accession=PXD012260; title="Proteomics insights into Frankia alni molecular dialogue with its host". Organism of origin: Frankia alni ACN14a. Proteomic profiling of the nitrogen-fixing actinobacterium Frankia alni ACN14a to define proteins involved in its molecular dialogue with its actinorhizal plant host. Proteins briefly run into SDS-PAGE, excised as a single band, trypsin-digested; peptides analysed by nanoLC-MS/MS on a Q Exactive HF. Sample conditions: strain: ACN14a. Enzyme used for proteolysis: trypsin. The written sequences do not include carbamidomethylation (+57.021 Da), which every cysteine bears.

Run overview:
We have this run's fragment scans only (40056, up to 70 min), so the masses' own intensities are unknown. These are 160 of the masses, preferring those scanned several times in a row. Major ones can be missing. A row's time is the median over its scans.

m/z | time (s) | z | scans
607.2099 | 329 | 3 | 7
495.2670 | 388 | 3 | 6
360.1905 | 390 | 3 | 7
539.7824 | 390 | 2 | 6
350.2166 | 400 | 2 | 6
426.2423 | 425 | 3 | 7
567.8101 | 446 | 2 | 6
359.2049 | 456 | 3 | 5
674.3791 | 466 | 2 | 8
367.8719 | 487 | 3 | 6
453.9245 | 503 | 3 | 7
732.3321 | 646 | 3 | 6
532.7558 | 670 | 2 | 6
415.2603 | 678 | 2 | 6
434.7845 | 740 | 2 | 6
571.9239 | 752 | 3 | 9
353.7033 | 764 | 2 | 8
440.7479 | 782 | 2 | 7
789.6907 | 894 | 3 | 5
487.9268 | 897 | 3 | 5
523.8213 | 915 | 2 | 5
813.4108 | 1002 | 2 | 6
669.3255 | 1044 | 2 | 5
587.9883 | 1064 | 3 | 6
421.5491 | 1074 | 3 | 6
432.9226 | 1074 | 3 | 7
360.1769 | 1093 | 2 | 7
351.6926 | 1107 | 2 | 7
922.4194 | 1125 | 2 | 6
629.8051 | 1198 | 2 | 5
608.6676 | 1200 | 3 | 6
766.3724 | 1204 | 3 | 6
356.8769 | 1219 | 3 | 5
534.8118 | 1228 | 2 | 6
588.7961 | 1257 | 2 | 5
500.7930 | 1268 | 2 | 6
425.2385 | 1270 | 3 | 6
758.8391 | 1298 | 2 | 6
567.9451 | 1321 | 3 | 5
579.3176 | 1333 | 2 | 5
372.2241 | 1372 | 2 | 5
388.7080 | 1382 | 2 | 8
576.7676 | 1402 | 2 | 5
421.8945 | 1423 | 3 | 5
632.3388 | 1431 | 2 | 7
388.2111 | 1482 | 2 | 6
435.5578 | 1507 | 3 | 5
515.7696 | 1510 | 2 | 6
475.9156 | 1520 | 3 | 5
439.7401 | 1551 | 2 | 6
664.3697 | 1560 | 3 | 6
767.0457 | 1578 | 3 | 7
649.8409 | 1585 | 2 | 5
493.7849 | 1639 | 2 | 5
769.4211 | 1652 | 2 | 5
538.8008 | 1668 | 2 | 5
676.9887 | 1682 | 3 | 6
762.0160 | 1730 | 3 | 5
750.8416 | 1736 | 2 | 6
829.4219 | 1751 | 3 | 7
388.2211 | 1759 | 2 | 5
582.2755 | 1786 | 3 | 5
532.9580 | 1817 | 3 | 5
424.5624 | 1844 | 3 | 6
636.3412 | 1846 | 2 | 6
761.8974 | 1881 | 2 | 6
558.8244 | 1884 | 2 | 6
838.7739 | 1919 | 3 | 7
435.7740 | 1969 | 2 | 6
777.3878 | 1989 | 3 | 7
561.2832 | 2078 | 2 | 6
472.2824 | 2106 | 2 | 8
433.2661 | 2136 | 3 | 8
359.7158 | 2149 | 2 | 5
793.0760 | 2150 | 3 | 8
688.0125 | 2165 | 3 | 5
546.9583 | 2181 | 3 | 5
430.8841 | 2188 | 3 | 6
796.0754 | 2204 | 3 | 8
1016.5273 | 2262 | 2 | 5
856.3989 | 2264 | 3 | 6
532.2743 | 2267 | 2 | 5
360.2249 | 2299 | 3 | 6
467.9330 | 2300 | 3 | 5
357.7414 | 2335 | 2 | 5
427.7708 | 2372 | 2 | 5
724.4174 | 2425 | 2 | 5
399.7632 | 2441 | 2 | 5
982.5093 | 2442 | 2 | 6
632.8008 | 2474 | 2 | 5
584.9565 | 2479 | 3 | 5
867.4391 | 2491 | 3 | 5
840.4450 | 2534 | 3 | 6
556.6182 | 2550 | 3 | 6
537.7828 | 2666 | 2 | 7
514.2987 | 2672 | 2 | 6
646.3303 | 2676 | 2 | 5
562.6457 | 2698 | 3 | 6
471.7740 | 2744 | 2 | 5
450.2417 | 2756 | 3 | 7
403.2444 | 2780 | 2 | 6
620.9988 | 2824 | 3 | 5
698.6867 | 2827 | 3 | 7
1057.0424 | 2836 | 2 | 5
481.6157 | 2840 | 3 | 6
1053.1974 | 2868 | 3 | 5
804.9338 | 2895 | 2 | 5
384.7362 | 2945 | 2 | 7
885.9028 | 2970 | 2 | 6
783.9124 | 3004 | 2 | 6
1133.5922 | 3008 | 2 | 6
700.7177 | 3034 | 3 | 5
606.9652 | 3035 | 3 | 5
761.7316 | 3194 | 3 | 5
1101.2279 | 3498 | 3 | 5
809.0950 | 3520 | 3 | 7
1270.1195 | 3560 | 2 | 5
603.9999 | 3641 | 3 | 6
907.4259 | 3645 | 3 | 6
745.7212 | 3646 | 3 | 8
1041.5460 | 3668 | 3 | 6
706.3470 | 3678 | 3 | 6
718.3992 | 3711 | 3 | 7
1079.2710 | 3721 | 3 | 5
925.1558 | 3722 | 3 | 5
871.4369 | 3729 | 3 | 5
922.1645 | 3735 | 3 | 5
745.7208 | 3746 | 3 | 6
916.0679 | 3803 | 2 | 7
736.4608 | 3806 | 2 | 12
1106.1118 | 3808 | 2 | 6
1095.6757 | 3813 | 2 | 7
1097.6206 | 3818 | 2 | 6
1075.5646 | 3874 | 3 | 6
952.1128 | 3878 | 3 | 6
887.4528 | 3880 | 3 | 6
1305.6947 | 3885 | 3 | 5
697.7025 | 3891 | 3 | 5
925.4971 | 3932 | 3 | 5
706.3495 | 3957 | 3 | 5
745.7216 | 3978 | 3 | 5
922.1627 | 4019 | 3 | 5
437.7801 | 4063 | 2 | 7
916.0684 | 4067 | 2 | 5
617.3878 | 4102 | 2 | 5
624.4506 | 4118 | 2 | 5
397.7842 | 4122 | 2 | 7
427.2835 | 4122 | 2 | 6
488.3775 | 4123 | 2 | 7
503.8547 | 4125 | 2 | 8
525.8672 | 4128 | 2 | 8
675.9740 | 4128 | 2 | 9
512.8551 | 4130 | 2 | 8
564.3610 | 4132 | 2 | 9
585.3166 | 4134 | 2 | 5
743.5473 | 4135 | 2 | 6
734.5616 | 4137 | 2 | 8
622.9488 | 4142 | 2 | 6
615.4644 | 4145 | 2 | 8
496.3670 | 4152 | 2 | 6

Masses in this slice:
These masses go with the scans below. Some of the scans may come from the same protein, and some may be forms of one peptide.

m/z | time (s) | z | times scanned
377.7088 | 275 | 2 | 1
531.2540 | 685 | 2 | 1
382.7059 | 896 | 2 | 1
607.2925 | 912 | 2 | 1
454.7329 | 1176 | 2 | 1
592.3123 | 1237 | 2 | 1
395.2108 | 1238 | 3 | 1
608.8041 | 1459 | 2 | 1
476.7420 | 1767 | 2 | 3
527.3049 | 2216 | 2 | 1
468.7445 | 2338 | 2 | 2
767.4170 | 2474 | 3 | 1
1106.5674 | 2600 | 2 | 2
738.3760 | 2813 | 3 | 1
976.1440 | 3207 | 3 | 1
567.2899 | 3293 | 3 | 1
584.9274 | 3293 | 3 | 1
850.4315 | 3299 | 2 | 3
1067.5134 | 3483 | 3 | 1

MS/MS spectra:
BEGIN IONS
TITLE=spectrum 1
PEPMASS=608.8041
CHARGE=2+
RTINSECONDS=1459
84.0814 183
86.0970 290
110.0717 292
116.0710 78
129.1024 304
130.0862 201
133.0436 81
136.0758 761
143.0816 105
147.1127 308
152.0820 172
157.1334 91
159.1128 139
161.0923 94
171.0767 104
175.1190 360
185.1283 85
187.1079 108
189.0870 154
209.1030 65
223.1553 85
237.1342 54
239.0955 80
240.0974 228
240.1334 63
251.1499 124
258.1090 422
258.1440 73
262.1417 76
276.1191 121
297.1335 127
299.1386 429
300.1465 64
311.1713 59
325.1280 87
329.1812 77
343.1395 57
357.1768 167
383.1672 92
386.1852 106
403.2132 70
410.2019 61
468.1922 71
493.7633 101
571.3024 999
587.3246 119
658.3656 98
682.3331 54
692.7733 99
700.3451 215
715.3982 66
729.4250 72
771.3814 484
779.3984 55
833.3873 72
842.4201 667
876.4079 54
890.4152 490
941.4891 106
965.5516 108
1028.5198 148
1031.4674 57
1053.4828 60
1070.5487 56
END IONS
Peak identities:
a2+: 161.0923
b2-H2O+: 171.0767
y1+: 175.1190
b2+: 189.0870
internal SVA-H2O: 240.1334
b3-H2O+: 258.1090
internal SVA: 258.1440
b3+: 276.1191
internal SVAA: 329.1812
b4-H2O+: 357.1768
y3-NH3+: 386.1852
y3+: 403.2132
y5+: 571.3024
y6-H2O+: 682.3331
y6+: 700.3451
y7+: 771.3814
y8+: 842.4201
y9+: 941.4891
y10+: 1028.5198
Sequence: STSVAAEPAPMR
P(correct): 0.99

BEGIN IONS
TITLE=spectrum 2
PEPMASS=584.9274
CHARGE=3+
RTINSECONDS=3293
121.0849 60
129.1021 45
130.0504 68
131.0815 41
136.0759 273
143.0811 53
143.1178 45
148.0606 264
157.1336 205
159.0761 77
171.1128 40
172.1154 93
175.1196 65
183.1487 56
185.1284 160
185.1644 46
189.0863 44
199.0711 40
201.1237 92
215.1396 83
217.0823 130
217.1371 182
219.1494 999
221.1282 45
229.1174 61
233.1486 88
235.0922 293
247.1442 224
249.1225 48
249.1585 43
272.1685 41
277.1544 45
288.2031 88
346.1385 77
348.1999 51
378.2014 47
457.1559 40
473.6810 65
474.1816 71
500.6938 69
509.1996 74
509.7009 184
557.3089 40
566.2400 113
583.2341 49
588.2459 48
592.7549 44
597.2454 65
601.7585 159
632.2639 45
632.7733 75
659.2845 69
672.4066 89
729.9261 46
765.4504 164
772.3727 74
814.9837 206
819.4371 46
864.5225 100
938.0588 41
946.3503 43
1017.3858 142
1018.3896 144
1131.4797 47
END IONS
Peak identities:
y1-H2O+: 130.0504
y1+: 148.0606
y2-H2O+: 217.0823
a2+: 219.1494
y2+: 235.0922
b2+: 247.1442
b11++: 632.2639
Sequence: VFPIHSSIEEALAASE and an iron(III) ion in place of three protons (+52.911 Da), position not fixed by the fragments
P(correct): 0.40

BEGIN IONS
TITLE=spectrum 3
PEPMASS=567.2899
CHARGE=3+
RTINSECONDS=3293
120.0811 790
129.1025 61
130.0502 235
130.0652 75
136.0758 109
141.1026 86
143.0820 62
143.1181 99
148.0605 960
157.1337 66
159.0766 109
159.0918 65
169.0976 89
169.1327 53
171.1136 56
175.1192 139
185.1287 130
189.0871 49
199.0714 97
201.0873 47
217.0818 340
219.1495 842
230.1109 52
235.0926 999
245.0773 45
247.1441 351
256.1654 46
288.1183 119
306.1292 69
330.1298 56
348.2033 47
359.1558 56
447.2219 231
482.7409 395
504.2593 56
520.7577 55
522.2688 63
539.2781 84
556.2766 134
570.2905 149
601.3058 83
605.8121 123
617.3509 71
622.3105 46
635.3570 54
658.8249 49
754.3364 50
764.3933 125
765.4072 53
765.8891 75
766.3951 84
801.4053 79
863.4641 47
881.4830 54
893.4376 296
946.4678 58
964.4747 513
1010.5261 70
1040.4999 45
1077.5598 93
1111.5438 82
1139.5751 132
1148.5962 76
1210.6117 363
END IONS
Peak identities:
imm(F): 120.0811
y1-H2O+: 130.0502
internal AA: 143.0820
y1+: 148.0605
internal AL-CO: 157.1337
internal AS: 159.0766
internal AL: 185.1287
internal EA: 201.0873
y2-H2O+: 217.0818
a2+: 219.1495
y2+: 235.0926
b2+: 247.1441
internal ALA: 256.1654
y3-H2O+: 288.1183
y3+: 306.1292
internal EEA: 330.1298
internal PIH: 348.2033
y4-H2O+: 359.1558
internal PIHSS: 522.2688
b10++: 570.2905
b11++: 605.8121
b8+: 881.4830
b9+: 1010.5261
b10+: 1139.5751
b11+: 1210.6117
Sequence: VFPIHSSIEEALAASE
P(correct): 0.99

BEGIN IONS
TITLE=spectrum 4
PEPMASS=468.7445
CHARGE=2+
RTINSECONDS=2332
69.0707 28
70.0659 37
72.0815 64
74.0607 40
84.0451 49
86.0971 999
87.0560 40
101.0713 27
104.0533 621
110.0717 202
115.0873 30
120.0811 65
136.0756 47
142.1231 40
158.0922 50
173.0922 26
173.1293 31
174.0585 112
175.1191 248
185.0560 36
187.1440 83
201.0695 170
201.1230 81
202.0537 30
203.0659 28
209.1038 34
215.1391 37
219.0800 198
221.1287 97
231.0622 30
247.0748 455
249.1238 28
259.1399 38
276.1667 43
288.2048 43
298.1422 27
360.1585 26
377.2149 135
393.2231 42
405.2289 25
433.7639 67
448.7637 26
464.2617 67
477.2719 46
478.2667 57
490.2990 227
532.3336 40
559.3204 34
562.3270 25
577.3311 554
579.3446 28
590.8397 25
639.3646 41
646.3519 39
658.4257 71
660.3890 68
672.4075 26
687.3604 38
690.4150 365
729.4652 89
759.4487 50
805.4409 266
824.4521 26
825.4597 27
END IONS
Peak identities:
imm(T): 74.0607
imm(L/I): 86.0971
imm(M): 104.0533
y1-NH3+: 158.0922
internal LS-CO: 173.1293
y1+: 175.1191
internal LT-CO: 187.1440
internal LS: 201.1230
internal LT: 215.1391
a2+: 219.0800
b2+: 247.0748
y2-NH3+: 259.1399
y2+: 276.1667
b3+: 360.1585
y3+: 377.2149
y4+: 490.2990
y5-H2O+: 559.3204
y5+: 577.3311
y6-H2O+: 672.4075
y6+: 690.4150
y7+: 805.4409
Sequence: MDLSLTTR
P(correct): 0.99

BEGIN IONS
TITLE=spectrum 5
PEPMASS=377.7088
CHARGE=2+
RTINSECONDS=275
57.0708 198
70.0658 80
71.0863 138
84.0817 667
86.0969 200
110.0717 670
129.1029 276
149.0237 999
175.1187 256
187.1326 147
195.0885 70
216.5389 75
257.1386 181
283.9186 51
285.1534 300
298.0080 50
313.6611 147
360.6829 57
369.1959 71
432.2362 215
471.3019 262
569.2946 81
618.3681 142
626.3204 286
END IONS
Peak identities: no ion series assigned
Sequence: unknown

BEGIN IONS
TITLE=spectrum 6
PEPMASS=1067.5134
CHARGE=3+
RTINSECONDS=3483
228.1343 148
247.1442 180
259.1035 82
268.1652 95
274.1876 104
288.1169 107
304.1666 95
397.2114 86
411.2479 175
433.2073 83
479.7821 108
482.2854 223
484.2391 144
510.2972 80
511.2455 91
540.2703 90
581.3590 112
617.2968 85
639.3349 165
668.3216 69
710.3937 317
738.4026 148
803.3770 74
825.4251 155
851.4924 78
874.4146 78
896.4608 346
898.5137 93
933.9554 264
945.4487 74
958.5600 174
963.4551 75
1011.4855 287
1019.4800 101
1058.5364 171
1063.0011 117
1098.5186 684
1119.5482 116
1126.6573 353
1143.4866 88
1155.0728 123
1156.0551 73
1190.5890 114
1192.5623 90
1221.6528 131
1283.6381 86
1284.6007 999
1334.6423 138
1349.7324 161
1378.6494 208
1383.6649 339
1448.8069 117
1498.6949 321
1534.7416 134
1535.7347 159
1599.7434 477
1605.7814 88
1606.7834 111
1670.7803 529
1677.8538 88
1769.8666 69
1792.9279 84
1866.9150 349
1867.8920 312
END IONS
Peak identities:
b2+: 247.1442
internal SGN: 259.1035
internal PVA: 268.1652
y2+: 274.1876
b3+: 304.1666
y3+: 411.2479
b4+: 433.2073
y4+: 482.2854
internal PVATD: 484.2391
y5+: 581.3590
b6-H2O+: 617.2968
y6+: 710.3937
b7-H2O+: 803.3770
y7+: 825.4251
b8-H2O+: 874.4146
y8+: 896.4608
y17++: 933.9554
b9-H2O+: 945.4487
b9+: 963.4551
y9+: 1011.4855
y19++: 1019.4800
b10-H2O+: 1058.5364
y20++: 1063.0011
y10+: 1098.5186
y21++: 1119.5482
y22++: 1155.0728
y23++: 1190.5890
y24++: 1283.6381
y11+: 1284.6007
b13+: 1334.6423
y12+: 1383.6649
y13+: 1498.6949
y14+: 1599.7434
y15+: 1670.7803
y16+: 1769.8666
y17+: 1866.9150
Sequence: FVGETTWAALSGNPVATDVWSDADEVAHVR
P(correct): 0.99
Probable co-eluting peptide: QVIDTQVQEQLIVELYSK/2 at m/z 1067.08, with b2+ 228.1343, y3+ 397.2114, y4+ 510.2972, y5+ 639.3349, y6+ 738.4026, y7+ 851.4924, y11+ 1349.7324, y12+ 1448.8069, y15+ 1792.9279

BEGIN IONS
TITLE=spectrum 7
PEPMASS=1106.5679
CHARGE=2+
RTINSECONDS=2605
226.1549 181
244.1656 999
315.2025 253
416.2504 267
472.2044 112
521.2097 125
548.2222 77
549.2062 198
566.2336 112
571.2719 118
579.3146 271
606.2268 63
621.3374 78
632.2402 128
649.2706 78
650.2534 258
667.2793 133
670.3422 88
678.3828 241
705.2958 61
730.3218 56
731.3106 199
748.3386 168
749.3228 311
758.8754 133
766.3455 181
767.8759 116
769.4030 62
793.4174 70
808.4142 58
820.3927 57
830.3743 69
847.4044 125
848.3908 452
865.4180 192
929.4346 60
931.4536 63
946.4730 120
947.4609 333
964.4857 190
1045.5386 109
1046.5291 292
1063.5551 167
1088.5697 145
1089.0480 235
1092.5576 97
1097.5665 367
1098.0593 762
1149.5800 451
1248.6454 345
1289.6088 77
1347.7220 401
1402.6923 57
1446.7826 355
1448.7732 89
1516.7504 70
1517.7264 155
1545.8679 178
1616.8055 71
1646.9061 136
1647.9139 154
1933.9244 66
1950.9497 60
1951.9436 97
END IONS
Peak identities:
y2-H2O+: 226.1549
y2+: 244.1656
y3+: 315.2025
y4+: 416.2504
b5-H2O+: 548.2222
b5-NH3+: 549.2062
b5+: 566.2336
y5+: 579.3146
b6-H2O+: 649.2706
b6-NH3+: 650.2534
b6+: 667.2793
y6+: 678.3828
b7-H2O+: 748.3386
b7-NH3+: 749.3228
b15-H2O++: 758.8754
b7+: 766.3455
b15++: 767.8759
y7+: 793.4174
b16-H2O++: 808.4142
b8-H2O+: 847.4044
b8-NH3+: 848.3908
b8+: 865.4180
b9-H2O+: 946.4730
b9-NH3+: 947.4609
b9+: 964.4857
b10-H2O+: 1045.5386
b10-NH3+: 1046.5291
b10+: 1063.5551
y10+: 1092.5576
precursor-H2O++: 1097.5665
precursor-NH3++: 1098.0593
y11+: 1149.5800
y12+: 1248.6454
b13-NH3+: 1289.6088
y13+: 1347.7220
b14-NH3+: 1402.6923
y14+: 1446.7826
b15-H2O+: 1516.7504
b15-NH3+: 1517.7264
y15+: 1545.8679
b16-NH3+: 1616.8055
y16+: 1646.9061
y16+ 13C: 1647.9139
b19-H2O+: 1950.9497
b19-NH3+: 1951.9436
Sequence: QEGNHTVVVVGGEIDVYTAPK
P(correct): 0.99

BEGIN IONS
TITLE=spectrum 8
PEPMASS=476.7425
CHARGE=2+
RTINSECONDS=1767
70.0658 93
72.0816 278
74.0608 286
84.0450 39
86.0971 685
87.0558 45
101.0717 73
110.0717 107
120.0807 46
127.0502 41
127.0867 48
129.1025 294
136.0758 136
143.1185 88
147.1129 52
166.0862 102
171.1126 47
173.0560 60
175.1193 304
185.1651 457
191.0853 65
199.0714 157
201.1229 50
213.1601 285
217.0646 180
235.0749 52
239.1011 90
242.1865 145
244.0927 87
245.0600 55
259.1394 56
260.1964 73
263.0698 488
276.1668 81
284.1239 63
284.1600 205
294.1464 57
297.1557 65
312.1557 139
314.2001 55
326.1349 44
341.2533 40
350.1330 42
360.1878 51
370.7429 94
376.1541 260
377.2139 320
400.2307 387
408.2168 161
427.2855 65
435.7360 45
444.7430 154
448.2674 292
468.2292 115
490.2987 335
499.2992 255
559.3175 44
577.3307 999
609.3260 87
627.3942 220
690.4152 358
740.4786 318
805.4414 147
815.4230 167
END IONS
Relative to scan 4, the neutral mass is about 16.00 Da heavier. Recurring here: scan 4's y1+, y2+, y3+, y4+, y5+, y6+ and y7+. Shifted by that mass: that scan's b2+ to 263.0698, b3+ to 376.1541.
Peak identities:
imm(T): 74.0608
imm(L/I): 86.0971
y1+: 175.1193
b2-CH4SO+: 199.0714
internal LS: 201.1229
a2+: 235.0749
b2-H2O+: 245.0600
y2-NH3+: 259.1394
b2+: 263.0698
y2+: 276.1668
b3-CH4SO+: 312.1557
y3-NH3+: 360.1878
b3+: 376.1541
y3+: 377.2139
precursor-CH4SO++: 444.7430
precursor-NH3++: 468.2292
y4+: 490.2987
y5-H2O+: 559.3175
y5+: 577.3307
y6+: 690.4152
y7+: 805.4414
Sequence: M(+15.99)DLSLTTR
P(correct): 0.99

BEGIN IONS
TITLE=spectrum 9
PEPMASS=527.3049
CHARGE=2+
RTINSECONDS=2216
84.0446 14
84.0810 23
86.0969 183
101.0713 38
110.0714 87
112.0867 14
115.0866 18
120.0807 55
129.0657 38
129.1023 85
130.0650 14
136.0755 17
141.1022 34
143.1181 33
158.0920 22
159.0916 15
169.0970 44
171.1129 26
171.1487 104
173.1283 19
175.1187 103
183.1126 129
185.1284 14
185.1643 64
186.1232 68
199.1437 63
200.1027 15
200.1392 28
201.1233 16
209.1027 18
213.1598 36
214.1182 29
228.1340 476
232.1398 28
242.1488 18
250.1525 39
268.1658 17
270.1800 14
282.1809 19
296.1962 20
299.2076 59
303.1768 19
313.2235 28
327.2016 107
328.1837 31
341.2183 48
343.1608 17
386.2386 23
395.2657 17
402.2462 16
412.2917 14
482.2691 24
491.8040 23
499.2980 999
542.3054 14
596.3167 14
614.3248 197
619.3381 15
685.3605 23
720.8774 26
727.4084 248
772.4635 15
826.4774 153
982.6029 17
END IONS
Peak identities:
imm(L/I): 86.0969
a2+: 101.0713
imm(R-NH3): 112.0867
b2+: 129.0657
internal PA-CO: 141.1022
internal AV-CO: 143.1181
y1-NH3+: 158.0920
internal PA: 169.0970
internal AV: 171.1129
internal VV-CO: 171.1487
y1+: 175.1187
internal VL-CO: 185.1643
internal VV: 199.1437
a3+: 200.1392
internal VL: 213.1598
b3+: 228.1340
y2+: 232.1398
y5++: 250.1525
internal PAV: 268.1658
internal AVV: 270.1800
a4+: 299.2076
b4+: 327.2016
internal VLD: 328.1837
y4+: 402.2462
y5-NH3+: 482.2691
y5+: 499.2980
y6-H2O+: 596.3167
y6+: 614.3248
y7+: 727.4084
y8+: 826.4774
Sequence: GAVVLDPAVGR
P(correct): 0.99

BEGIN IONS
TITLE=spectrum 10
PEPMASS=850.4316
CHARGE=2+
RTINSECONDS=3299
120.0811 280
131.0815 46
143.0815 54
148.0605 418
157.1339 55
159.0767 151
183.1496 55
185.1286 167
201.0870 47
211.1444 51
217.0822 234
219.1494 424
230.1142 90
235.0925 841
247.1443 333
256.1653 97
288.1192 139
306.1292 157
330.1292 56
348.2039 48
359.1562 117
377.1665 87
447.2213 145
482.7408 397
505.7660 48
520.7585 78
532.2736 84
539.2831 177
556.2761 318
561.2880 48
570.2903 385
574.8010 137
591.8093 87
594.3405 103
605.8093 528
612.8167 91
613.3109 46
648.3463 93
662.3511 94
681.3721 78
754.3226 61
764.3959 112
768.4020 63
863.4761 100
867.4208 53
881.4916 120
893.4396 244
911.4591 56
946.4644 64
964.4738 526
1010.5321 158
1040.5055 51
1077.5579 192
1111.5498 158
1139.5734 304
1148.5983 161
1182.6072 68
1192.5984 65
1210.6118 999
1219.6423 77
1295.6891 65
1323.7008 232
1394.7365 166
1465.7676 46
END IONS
Same neutral mass as scan 3, in a different charge state and at about the same time. The peaks in common include scan 3's b9+, b10+, b10++, b11+, b11++, y1+, y2+ and y3+.
Peak identities:
imm(F): 120.0811
internal AS-CO: 131.0815
internal AA: 143.0815
y1+: 148.0605
internal AL-CO: 157.1339
internal AS: 159.0767
internal PI-CO: 183.1496
internal AL: 185.1286
internal EA: 201.0870
internal PI: 211.1444
y2-H2O+: 217.0822
a2+: 219.1494
internal AAS: 230.1142
y2+: 235.0925
b2+: 247.1443
internal ALA: 256.1653
y3-H2O+: 288.1192
y3+: 306.1292
internal EEA: 330.1292
internal PIH: 348.2039
y4-H2O+: 359.1562
y4+: 377.1665
b9++: 505.7660
y6+: 561.2880
b10++: 570.2903
b5+: 594.3405
b11++: 605.8093
b12++: 662.3511
b6+: 681.3721
b7+: 768.4020
b8-H2O+: 863.4761
b8+: 881.4916
b9+: 1010.5321
b10+: 1139.5734
b11-H2O+: 1192.5984
b11+: 1210.6118
b12+: 1323.7008
b13+: 1394.7365
b14+: 1465.7676
Sequence: VFPIHSSIEEALAASE
P(correct): 0.99

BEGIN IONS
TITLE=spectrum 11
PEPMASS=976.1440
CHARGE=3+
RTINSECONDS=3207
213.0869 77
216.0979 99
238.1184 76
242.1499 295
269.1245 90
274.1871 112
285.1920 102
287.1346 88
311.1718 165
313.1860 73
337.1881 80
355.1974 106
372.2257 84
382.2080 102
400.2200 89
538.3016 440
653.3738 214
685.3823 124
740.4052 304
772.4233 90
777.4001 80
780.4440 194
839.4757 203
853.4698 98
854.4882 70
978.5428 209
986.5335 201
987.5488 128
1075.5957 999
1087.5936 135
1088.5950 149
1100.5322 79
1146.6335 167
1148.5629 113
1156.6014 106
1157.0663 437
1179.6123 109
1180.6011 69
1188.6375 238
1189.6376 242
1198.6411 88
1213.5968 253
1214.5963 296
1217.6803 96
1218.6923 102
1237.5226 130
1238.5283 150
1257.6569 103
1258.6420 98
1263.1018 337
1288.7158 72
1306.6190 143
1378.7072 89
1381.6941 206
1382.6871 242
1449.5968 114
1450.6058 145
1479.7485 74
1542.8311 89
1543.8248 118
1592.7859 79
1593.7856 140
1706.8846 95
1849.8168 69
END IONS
Peak identities:
internal GAS: 216.0979
b3+: 242.1499
a4+: 285.1920
internal AGAS: 287.1346
b4+: 313.1860
internal AAPP: 337.1881
a5+: 372.2257
b5-H2O+: 382.2080
b5+: 400.2200
y9++: 538.3016
y6+: 780.4440
y8+: 978.5428
y9+: 1075.5957
y10+: 1146.6335
y21++: 1157.0663
y11+: 1217.6803
y11+ 13C: 1218.6923
y23++: 1263.1018
y24++: 1306.6190
y14+: 1593.7856
y15+: 1706.8846
b19+: 1849.8168
Sequence: LAGASPDPEDAGHLN(+0.98)TCAAPPTPTFFLR picked at isotope +2
P(correct): 0.90

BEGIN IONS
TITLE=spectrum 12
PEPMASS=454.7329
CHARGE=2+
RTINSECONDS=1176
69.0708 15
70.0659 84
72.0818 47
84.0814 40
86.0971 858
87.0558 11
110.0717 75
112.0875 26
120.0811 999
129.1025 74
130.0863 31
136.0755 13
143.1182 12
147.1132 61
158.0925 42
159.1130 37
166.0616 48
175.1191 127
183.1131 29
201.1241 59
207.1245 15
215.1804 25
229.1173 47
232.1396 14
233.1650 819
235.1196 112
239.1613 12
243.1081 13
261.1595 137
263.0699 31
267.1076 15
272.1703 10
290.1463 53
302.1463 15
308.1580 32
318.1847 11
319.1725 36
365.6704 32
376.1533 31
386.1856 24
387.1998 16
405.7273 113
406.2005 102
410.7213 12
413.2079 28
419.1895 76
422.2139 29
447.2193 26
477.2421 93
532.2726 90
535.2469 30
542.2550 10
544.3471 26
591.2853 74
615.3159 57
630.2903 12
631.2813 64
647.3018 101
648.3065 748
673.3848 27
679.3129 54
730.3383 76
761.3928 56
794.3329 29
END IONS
Peak identities:
imm(L/I): 86.0971
imm(N): 87.0558
imm(R-NH3): 112.0875
imm(F): 120.0811
y1-NH3+: 158.0925
y1+: 175.1191
y2+: 232.1396
a2+: 233.1650
internal GNA: 243.1081
b2+: 261.1595
y3-NH3+: 302.1463
b3+: 318.1847
y3+: 319.1725
y4+: 406.2005
y5+: 477.2421
y6+: 591.2853
y7-H2O+: 630.2903
y7-NH3+: 631.2813
y7+: 648.3065
y8+: 761.3928
Sequence: FLGNASSGR
P(correct): 0.99
Probable co-eluting peptide: IDM(+15.99)IEDR/2 at m/z 454.21, with b2+ 229.1173, y2+ 290.1463, b3+ 376.1533, y3+ 419.1895, y4+ 532.2726, y5+ 679.3129, y6+ 794.3329

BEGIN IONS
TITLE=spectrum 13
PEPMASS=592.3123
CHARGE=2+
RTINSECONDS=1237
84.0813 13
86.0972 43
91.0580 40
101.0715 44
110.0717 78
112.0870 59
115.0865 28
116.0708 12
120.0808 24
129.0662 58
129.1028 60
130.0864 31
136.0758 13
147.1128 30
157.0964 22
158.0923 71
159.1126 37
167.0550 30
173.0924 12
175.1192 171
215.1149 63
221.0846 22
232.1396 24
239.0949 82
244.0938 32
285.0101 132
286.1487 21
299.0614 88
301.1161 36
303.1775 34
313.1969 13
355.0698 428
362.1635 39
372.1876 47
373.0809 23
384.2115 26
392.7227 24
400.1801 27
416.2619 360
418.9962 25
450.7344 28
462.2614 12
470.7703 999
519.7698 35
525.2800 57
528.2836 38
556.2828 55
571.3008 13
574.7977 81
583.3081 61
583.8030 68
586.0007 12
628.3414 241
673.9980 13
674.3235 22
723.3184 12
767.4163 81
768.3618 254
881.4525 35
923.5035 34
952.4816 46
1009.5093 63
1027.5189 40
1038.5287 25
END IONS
Peak identities:
imm(L/I): 86.0972
a2+: 101.0715
imm(R-NH3): 112.0870
b2+: 129.0662
internal GV-CO: 129.1028
internal GV: 157.0964
y1-NH3+: 158.0923
y1+: 175.1192
y2-NH3+: 215.1149
y2+: 232.1396
b3+: 244.0938
y3-NH3+: 286.1487
b4+: 301.1161
y3+: 303.1775
internal GVR: 313.1969
a5+: 372.1876
y7-NH3++: 384.2115
y7++: 392.7227
b5+: 400.1801
y4+: 416.2619
y9-NH3++: 462.2614
y9++: 470.7703
y10-NH3++: 519.7698
y10++: 528.2836
b6+: 556.2828
precursor-H2O++: 583.3081
precursor-NH3++: 583.8030
y6+: 628.3414
y7-NH3+: 767.4163
b8+: 768.3618
b9+: 881.4525
y9-NH3+: 923.5035
b10+: 952.4816
b11+: 1009.5093
y10-NH3+: 1038.5287
Sequence: GADGVRPDLAGR
P(correct): 0.99

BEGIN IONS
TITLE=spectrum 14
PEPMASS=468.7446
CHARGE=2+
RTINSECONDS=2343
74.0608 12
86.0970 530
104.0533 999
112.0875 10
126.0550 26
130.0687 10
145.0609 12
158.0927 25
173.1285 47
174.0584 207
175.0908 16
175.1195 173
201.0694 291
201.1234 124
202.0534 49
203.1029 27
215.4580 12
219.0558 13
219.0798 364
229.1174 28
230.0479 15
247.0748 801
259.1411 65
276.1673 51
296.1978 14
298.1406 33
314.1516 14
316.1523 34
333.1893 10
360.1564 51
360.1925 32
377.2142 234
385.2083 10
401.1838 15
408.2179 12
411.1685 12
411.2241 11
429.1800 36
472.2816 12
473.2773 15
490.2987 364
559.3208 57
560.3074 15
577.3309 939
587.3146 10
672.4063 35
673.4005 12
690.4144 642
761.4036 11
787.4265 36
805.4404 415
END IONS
The same precursor as scan 4 and at about the same time. Shared peaks include scan 4's b3+, y1+, y2+, y3+, y4+, y5+, y6+ and y7+.
Peak identities:
imm(T): 74.0608
imm(L/I): 86.0970
imm(M): 104.0533
imm(R-NH3): 112.0875
y1-NH3+: 158.0927
internal LS-CO: 173.1285
y1+: 175.1195
internal LS: 201.1234
internal TT: 203.1029
a2+: 219.0798
internal DL: 229.1174
b2+: 247.0748
y2-NH3+: 259.1411
y2+: 276.1673
internal DLS-H2O: 298.1406
internal DLS: 316.1523
b3+: 360.1564
y3+: 377.2142
b4-H2O+: 429.1800
y4+: 490.2987
y5-H2O+: 559.3208
y5-NH3+: 560.3074
y5+: 577.3309
y6-H2O+: 672.4063
y6+: 690.4144
y7-H2O+: 787.4265
y7+: 805.4404
Sequence: MDLSLTTR
P(correct): 0.99

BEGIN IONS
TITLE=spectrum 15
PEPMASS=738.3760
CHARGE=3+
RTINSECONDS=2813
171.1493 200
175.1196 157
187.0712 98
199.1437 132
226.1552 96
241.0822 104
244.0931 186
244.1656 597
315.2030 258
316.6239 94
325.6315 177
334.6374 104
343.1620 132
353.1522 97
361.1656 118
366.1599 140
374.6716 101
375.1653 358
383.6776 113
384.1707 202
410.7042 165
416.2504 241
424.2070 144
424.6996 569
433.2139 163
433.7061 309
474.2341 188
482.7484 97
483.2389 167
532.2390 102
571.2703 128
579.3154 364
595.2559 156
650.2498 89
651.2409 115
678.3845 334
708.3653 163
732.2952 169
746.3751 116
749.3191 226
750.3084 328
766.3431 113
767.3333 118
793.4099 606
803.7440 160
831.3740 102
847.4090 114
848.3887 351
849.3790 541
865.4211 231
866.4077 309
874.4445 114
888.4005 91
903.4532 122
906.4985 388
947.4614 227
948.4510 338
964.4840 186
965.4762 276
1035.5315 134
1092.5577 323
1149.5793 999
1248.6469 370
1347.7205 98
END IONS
Relative to scan 7, the neutral mass is about 0.98 Da heavier. The peaks in common include that scan's y4+, y5+, y6+, y7+, y10+, y11+, y12+ and y13+. Shifted by that mass: scan 7's b7+ to 767.3333, b8+ to 866.4077, b9+ to 965.4762.
Peak identities:
internal VV-CO: 171.1493
internal EG: 187.0712
internal VV: 199.1437
y2-H2O+: 226.1552
b2-NH3+: 241.0822
internal GGE: 244.0931
y2+: 244.1656
y3+: 315.2030
b6-H2O++: 325.6315
b6++: 334.6374
internal VGGE: 343.1620
b7-H2O++: 375.1653
b7++: 384.1707
y4+: 416.2504
b8-H2O++: 424.6996
b8++: 433.7061
b9-H2O++: 474.2341
b9++: 483.2389
y5+: 579.3154
b6-H2O+: 650.2498
b6-NH3+: 651.2409
y6+: 678.3845
b7-H2O+: 749.3191
b7-NH3+: 750.3084
b7+: 767.3333
y7+: 793.4099
b8-H2O+: 848.3887
b8-NH3+: 849.3790
b8+: 866.4077
y8+: 906.4985
b9-H2O+: 947.4614
b9-NH3+: 948.4510
b9+: 965.4762
y9+: 1035.5315
y10+: 1092.5577
y11+: 1149.5793
y12+: 1248.6469
y13+: 1347.7205
Sequence: QEGN(+0.98)HTVVVVGGEIDVYTAPK
P(correct): 0.90

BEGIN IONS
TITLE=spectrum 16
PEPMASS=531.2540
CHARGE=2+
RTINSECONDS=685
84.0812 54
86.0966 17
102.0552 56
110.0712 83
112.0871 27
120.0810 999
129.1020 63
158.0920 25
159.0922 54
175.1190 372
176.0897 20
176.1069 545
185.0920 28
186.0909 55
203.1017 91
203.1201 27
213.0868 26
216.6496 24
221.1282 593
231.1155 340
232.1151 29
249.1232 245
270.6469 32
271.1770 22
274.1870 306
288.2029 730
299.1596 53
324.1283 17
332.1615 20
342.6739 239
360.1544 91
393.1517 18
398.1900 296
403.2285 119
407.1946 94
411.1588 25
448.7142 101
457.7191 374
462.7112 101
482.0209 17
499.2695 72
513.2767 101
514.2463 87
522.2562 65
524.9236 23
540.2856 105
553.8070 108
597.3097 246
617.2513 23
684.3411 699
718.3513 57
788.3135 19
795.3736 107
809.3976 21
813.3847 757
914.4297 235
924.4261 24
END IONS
Peak identities:
imm(E): 102.0552
imm(H): 110.0712
imm(R-NH3): 112.0871
imm(F): 120.0810
y1-NH3+: 158.0920
y1+: 175.1190
a2+: 221.1282
b2-H2O+: 231.1155
b2+: 249.1232
y4++: 270.6469
y2+: 274.1870
y5++: 299.1596
internal GHE: 324.1283
y6++: 342.6739
b3-H2O+: 360.1544
y7-H2O++: 398.1900
y3+: 403.2285
y7++: 407.1946
internal ESGH: 411.1588
y8-H2O++: 448.7142
y8++: 457.7191
y4+: 540.2856
y5+: 597.3097
y6+: 684.3411
b7+: 788.3135
y7-H2O+: 795.3736
y7+: 813.3847
y8+: 914.4297
Sequence: FTESGHEVR
P(correct): 0.99

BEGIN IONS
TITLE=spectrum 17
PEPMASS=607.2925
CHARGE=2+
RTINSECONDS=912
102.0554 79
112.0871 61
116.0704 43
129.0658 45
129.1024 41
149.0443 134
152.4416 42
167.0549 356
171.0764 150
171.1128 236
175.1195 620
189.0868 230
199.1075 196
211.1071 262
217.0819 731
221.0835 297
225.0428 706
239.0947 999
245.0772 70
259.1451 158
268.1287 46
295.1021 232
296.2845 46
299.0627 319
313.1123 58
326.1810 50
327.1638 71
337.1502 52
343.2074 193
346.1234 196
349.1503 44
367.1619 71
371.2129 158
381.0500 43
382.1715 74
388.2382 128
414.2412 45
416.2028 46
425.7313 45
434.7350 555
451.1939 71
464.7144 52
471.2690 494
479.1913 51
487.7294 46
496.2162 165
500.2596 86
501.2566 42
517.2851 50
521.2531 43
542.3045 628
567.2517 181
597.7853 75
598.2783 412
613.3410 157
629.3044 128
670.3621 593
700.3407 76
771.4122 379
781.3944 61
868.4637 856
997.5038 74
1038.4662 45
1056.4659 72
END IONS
Peak identities:
imm(E): 102.0554
imm(R-NH3): 112.0871
internal GA: 129.0658
internal PT-CO: 171.1128
y1+: 175.1195
a2+: 189.0868
internal PT: 199.1075
b2+: 217.0819
internal DE: 245.0772
y3-NH3+: 326.1810
internal PTGA: 327.1638
y3+: 343.2074
b3+: 346.1234
y4+: 414.2412
y10-H2O++: 425.7313
y10++: 434.7350
y5+: 471.2690
y6+: 542.3045
y7+: 613.3410
y8+: 670.3621
y9+: 771.4122
y10+: 868.4637
y11+: 997.5038
Sequence: TDEPTGAAGAPAR
P(correct): 0.99

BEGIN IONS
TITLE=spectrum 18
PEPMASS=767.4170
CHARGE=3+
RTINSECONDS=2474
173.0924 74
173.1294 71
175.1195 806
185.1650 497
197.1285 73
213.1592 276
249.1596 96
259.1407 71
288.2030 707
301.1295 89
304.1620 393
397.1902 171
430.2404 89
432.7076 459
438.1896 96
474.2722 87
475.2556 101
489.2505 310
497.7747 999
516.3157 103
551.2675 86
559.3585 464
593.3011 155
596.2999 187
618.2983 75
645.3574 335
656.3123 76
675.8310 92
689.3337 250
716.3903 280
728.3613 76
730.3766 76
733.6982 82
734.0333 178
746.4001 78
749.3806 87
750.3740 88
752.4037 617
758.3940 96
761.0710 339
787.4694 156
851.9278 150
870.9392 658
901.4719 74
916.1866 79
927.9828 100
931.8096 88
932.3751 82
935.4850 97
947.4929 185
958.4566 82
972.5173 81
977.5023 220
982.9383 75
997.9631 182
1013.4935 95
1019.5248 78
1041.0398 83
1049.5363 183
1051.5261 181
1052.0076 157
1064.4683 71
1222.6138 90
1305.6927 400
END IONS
Peak identities:
y1+: 175.1195
y2-NH3+: 259.1407
b4+: 430.2404
b9++: 497.7747
y5+: 559.3585
precursor-H2O+++: 761.0710
y7+: 787.4694
b16++: 870.9392
y17++: 935.4850
y8+: 947.4929
b9-NH3+: 977.5023
b12-NH3+: 1222.6138
y12+: 1305.6927
Sequence: TTARPRPVDTGSLCLDLVATR picked at isotope +1
P(correct): 0.90

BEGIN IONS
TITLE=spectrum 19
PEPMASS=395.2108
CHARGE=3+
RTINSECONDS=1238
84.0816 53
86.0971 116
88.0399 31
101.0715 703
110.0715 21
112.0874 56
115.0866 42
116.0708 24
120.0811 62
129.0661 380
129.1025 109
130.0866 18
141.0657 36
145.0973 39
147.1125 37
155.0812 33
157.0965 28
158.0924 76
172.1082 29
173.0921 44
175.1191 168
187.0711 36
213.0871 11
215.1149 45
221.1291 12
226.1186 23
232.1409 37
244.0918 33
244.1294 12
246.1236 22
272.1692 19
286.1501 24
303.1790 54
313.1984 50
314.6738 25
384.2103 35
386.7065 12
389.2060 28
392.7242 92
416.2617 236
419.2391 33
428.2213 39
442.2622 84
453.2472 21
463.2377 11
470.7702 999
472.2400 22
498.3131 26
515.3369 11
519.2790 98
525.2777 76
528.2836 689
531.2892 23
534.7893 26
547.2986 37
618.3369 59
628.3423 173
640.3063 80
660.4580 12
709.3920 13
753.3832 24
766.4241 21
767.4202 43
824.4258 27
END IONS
The same neutral mass as scan 13, at another charge and at about the same time. The peaks in common include that scan's y1+, y2+, y3+, y4+, y6+, y7++, y9++ and y10++.
Peak identities:
imm(L/I): 86.0971
imm(D): 88.0399
a2+: 101.0715
imm(R-NH3): 112.0874
b2+: 129.0661
internal GV-CO: 129.1025
internal GV: 157.0965
y1-NH3+: 158.0924
y1+: 175.1191
internal AD: 187.0711
internal PD: 213.0871
y2-NH3+: 215.1149
y2+: 232.1409
b3+: 244.0918
y3-NH3+: 286.1501
y3+: 303.1790
internal GVR: 313.1984
y6++: 314.6738
y7-NH3++: 384.2103
precursor-H2O+++: 389.2060
y7++: 392.7242
y4+: 416.2617
y8++: 442.2622
y9++: 470.7702
y10-H2O++: 519.2790
y10++: 528.2836
y5+: 531.2892
y6+: 628.3423
y7-NH3+: 767.4202
Sequence: GADGVRPDLAGR
P(correct): 0.99

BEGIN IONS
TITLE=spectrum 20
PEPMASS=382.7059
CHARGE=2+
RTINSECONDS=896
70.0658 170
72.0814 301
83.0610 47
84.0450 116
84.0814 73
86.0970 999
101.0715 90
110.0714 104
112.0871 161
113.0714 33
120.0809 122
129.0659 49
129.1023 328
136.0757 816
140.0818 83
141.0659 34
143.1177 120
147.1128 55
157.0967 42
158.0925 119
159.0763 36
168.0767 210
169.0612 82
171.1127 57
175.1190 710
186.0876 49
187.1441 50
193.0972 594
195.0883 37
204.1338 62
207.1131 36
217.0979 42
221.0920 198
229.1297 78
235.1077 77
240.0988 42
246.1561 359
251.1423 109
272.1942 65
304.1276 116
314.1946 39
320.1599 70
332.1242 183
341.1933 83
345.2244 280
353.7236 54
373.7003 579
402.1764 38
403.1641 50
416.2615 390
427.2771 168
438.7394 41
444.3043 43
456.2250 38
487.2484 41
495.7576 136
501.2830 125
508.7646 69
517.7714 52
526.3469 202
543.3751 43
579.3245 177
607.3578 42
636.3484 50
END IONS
Peak identities:
imm(V): 72.0814
imm(Q-NH3): 84.0450
a1+: 101.0715
imm(R-NH3): 112.0871
imm(Y): 136.0757
internal AV-CO: 143.1177
a2+: 158.0925
b2-H2O+: 168.0767
b2-NH3+: 169.0612
internal AV: 171.1127
y1+: 175.1190
b2+: 186.0876
internal GY-CO: 193.0972
internal YA-CO: 207.1131
internal GY: 221.0920
y2-NH3+: 229.1297
internal YA: 235.1077
y2+: 246.1561
b3-NH3+: 332.1242
y3+: 345.2244
precursor-H2O++: 373.7003
b4-H2O+: 402.1764
b4-NH3+: 403.1641
y4+: 416.2615
y5+: 579.3245
y6+: 636.3484
Sequence: QGYAVAR
P(correct): 0.99

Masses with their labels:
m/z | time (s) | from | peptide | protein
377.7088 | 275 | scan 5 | unlabelled | -
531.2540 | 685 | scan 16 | FTESGHEVR | coaBC
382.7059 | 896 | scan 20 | QGYAVAR | coaBC
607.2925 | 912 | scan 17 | TDEPTGAAGAPAR | coaBC
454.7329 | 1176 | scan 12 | FLGNASSGR | coaBC
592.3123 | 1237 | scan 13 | GADGVRPDLAGR | coaBC
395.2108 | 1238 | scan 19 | GADGVRPDLAGR | coaBC
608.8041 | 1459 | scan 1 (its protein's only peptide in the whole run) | STSVAAEPAPMR | Zinc finger CGNR domain-containing protein (Q0RET2) (rests on one peptide)
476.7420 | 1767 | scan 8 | M(+15.99)DLSLTTR | Anti-sigma factor antagonist (Q0RBI8)
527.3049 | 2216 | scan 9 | GAVVLDPAVGR | coaBC
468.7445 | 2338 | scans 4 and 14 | MDLSLTTR | Anti-sigma factor antagonist (Q0RBI8)
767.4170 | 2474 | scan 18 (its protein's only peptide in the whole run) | TTARPRPVDTGSLCLDLVATR picked at isotope +1 | Zinc finger CGNR domain-containing protein (Q0RET2) (rests on one peptide)
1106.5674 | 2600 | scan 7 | QEGNHTVVVVGGEIDVYTAPK | Anti-sigma factor antagonist (Q0RBI8)
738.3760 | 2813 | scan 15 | QEGN(+0.98)HTVVVVGGEIDVYTAPK | Anti-sigma factor antagonist (Q0RBI8)
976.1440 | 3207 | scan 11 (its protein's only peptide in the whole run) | LAGASPDPEDAGHLN(+0.98)TCAAPPTPTFFLR picked at isotope +2 | Zinc finger CGNR domain-containing protein (Q0RET2) (rests on one peptide)
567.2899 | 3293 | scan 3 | VFPIHSSIEEALAASE | Anti-sigma factor antagonist (Q0RBI8)
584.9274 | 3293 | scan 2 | VFPIHSSIEEALAASE, carrying an iron(III) ion in place of three protons (+52.911 Da) at an undetermined site (only a guess) | Anti-sigma factor antagonist (Q0RBI8), if the peptide is right
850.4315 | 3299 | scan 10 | VFPIHSSIEEALAASE | Anti-sigma factor antagonist (Q0RBI8)
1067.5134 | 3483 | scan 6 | FVGETTWAALSGNPVATDVWSDADEVAHVR | coaBC

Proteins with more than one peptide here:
- Scans 1, 11 and 18: 3 peptides of Zinc finger CGNR domain-containing protein (FRAAL5391, Q0RET2). These scans cover residues 2-34 and 87-114 of its 230 residues.
- Scans 3, 4, 7, 8, 10, 14 and 15: 3 peptides of Anti-sigma factor antagonist (FRAAL6574, Q0RBI8). These scans cover residues 1-29 and 98-113 of its 113 residues. Scan 2 may belong here too.
- Scans 6, 9, 12, 13, 16, 17, 19 and 20: 7 peptides of Coenzyme A biosynthesis bifunctional protein CoaBC (coaBC, Q0RF86). These scans cover residues 8-20, 44-52, 62-91, 159-169, 197-208 and 226-241 of its 441 residues.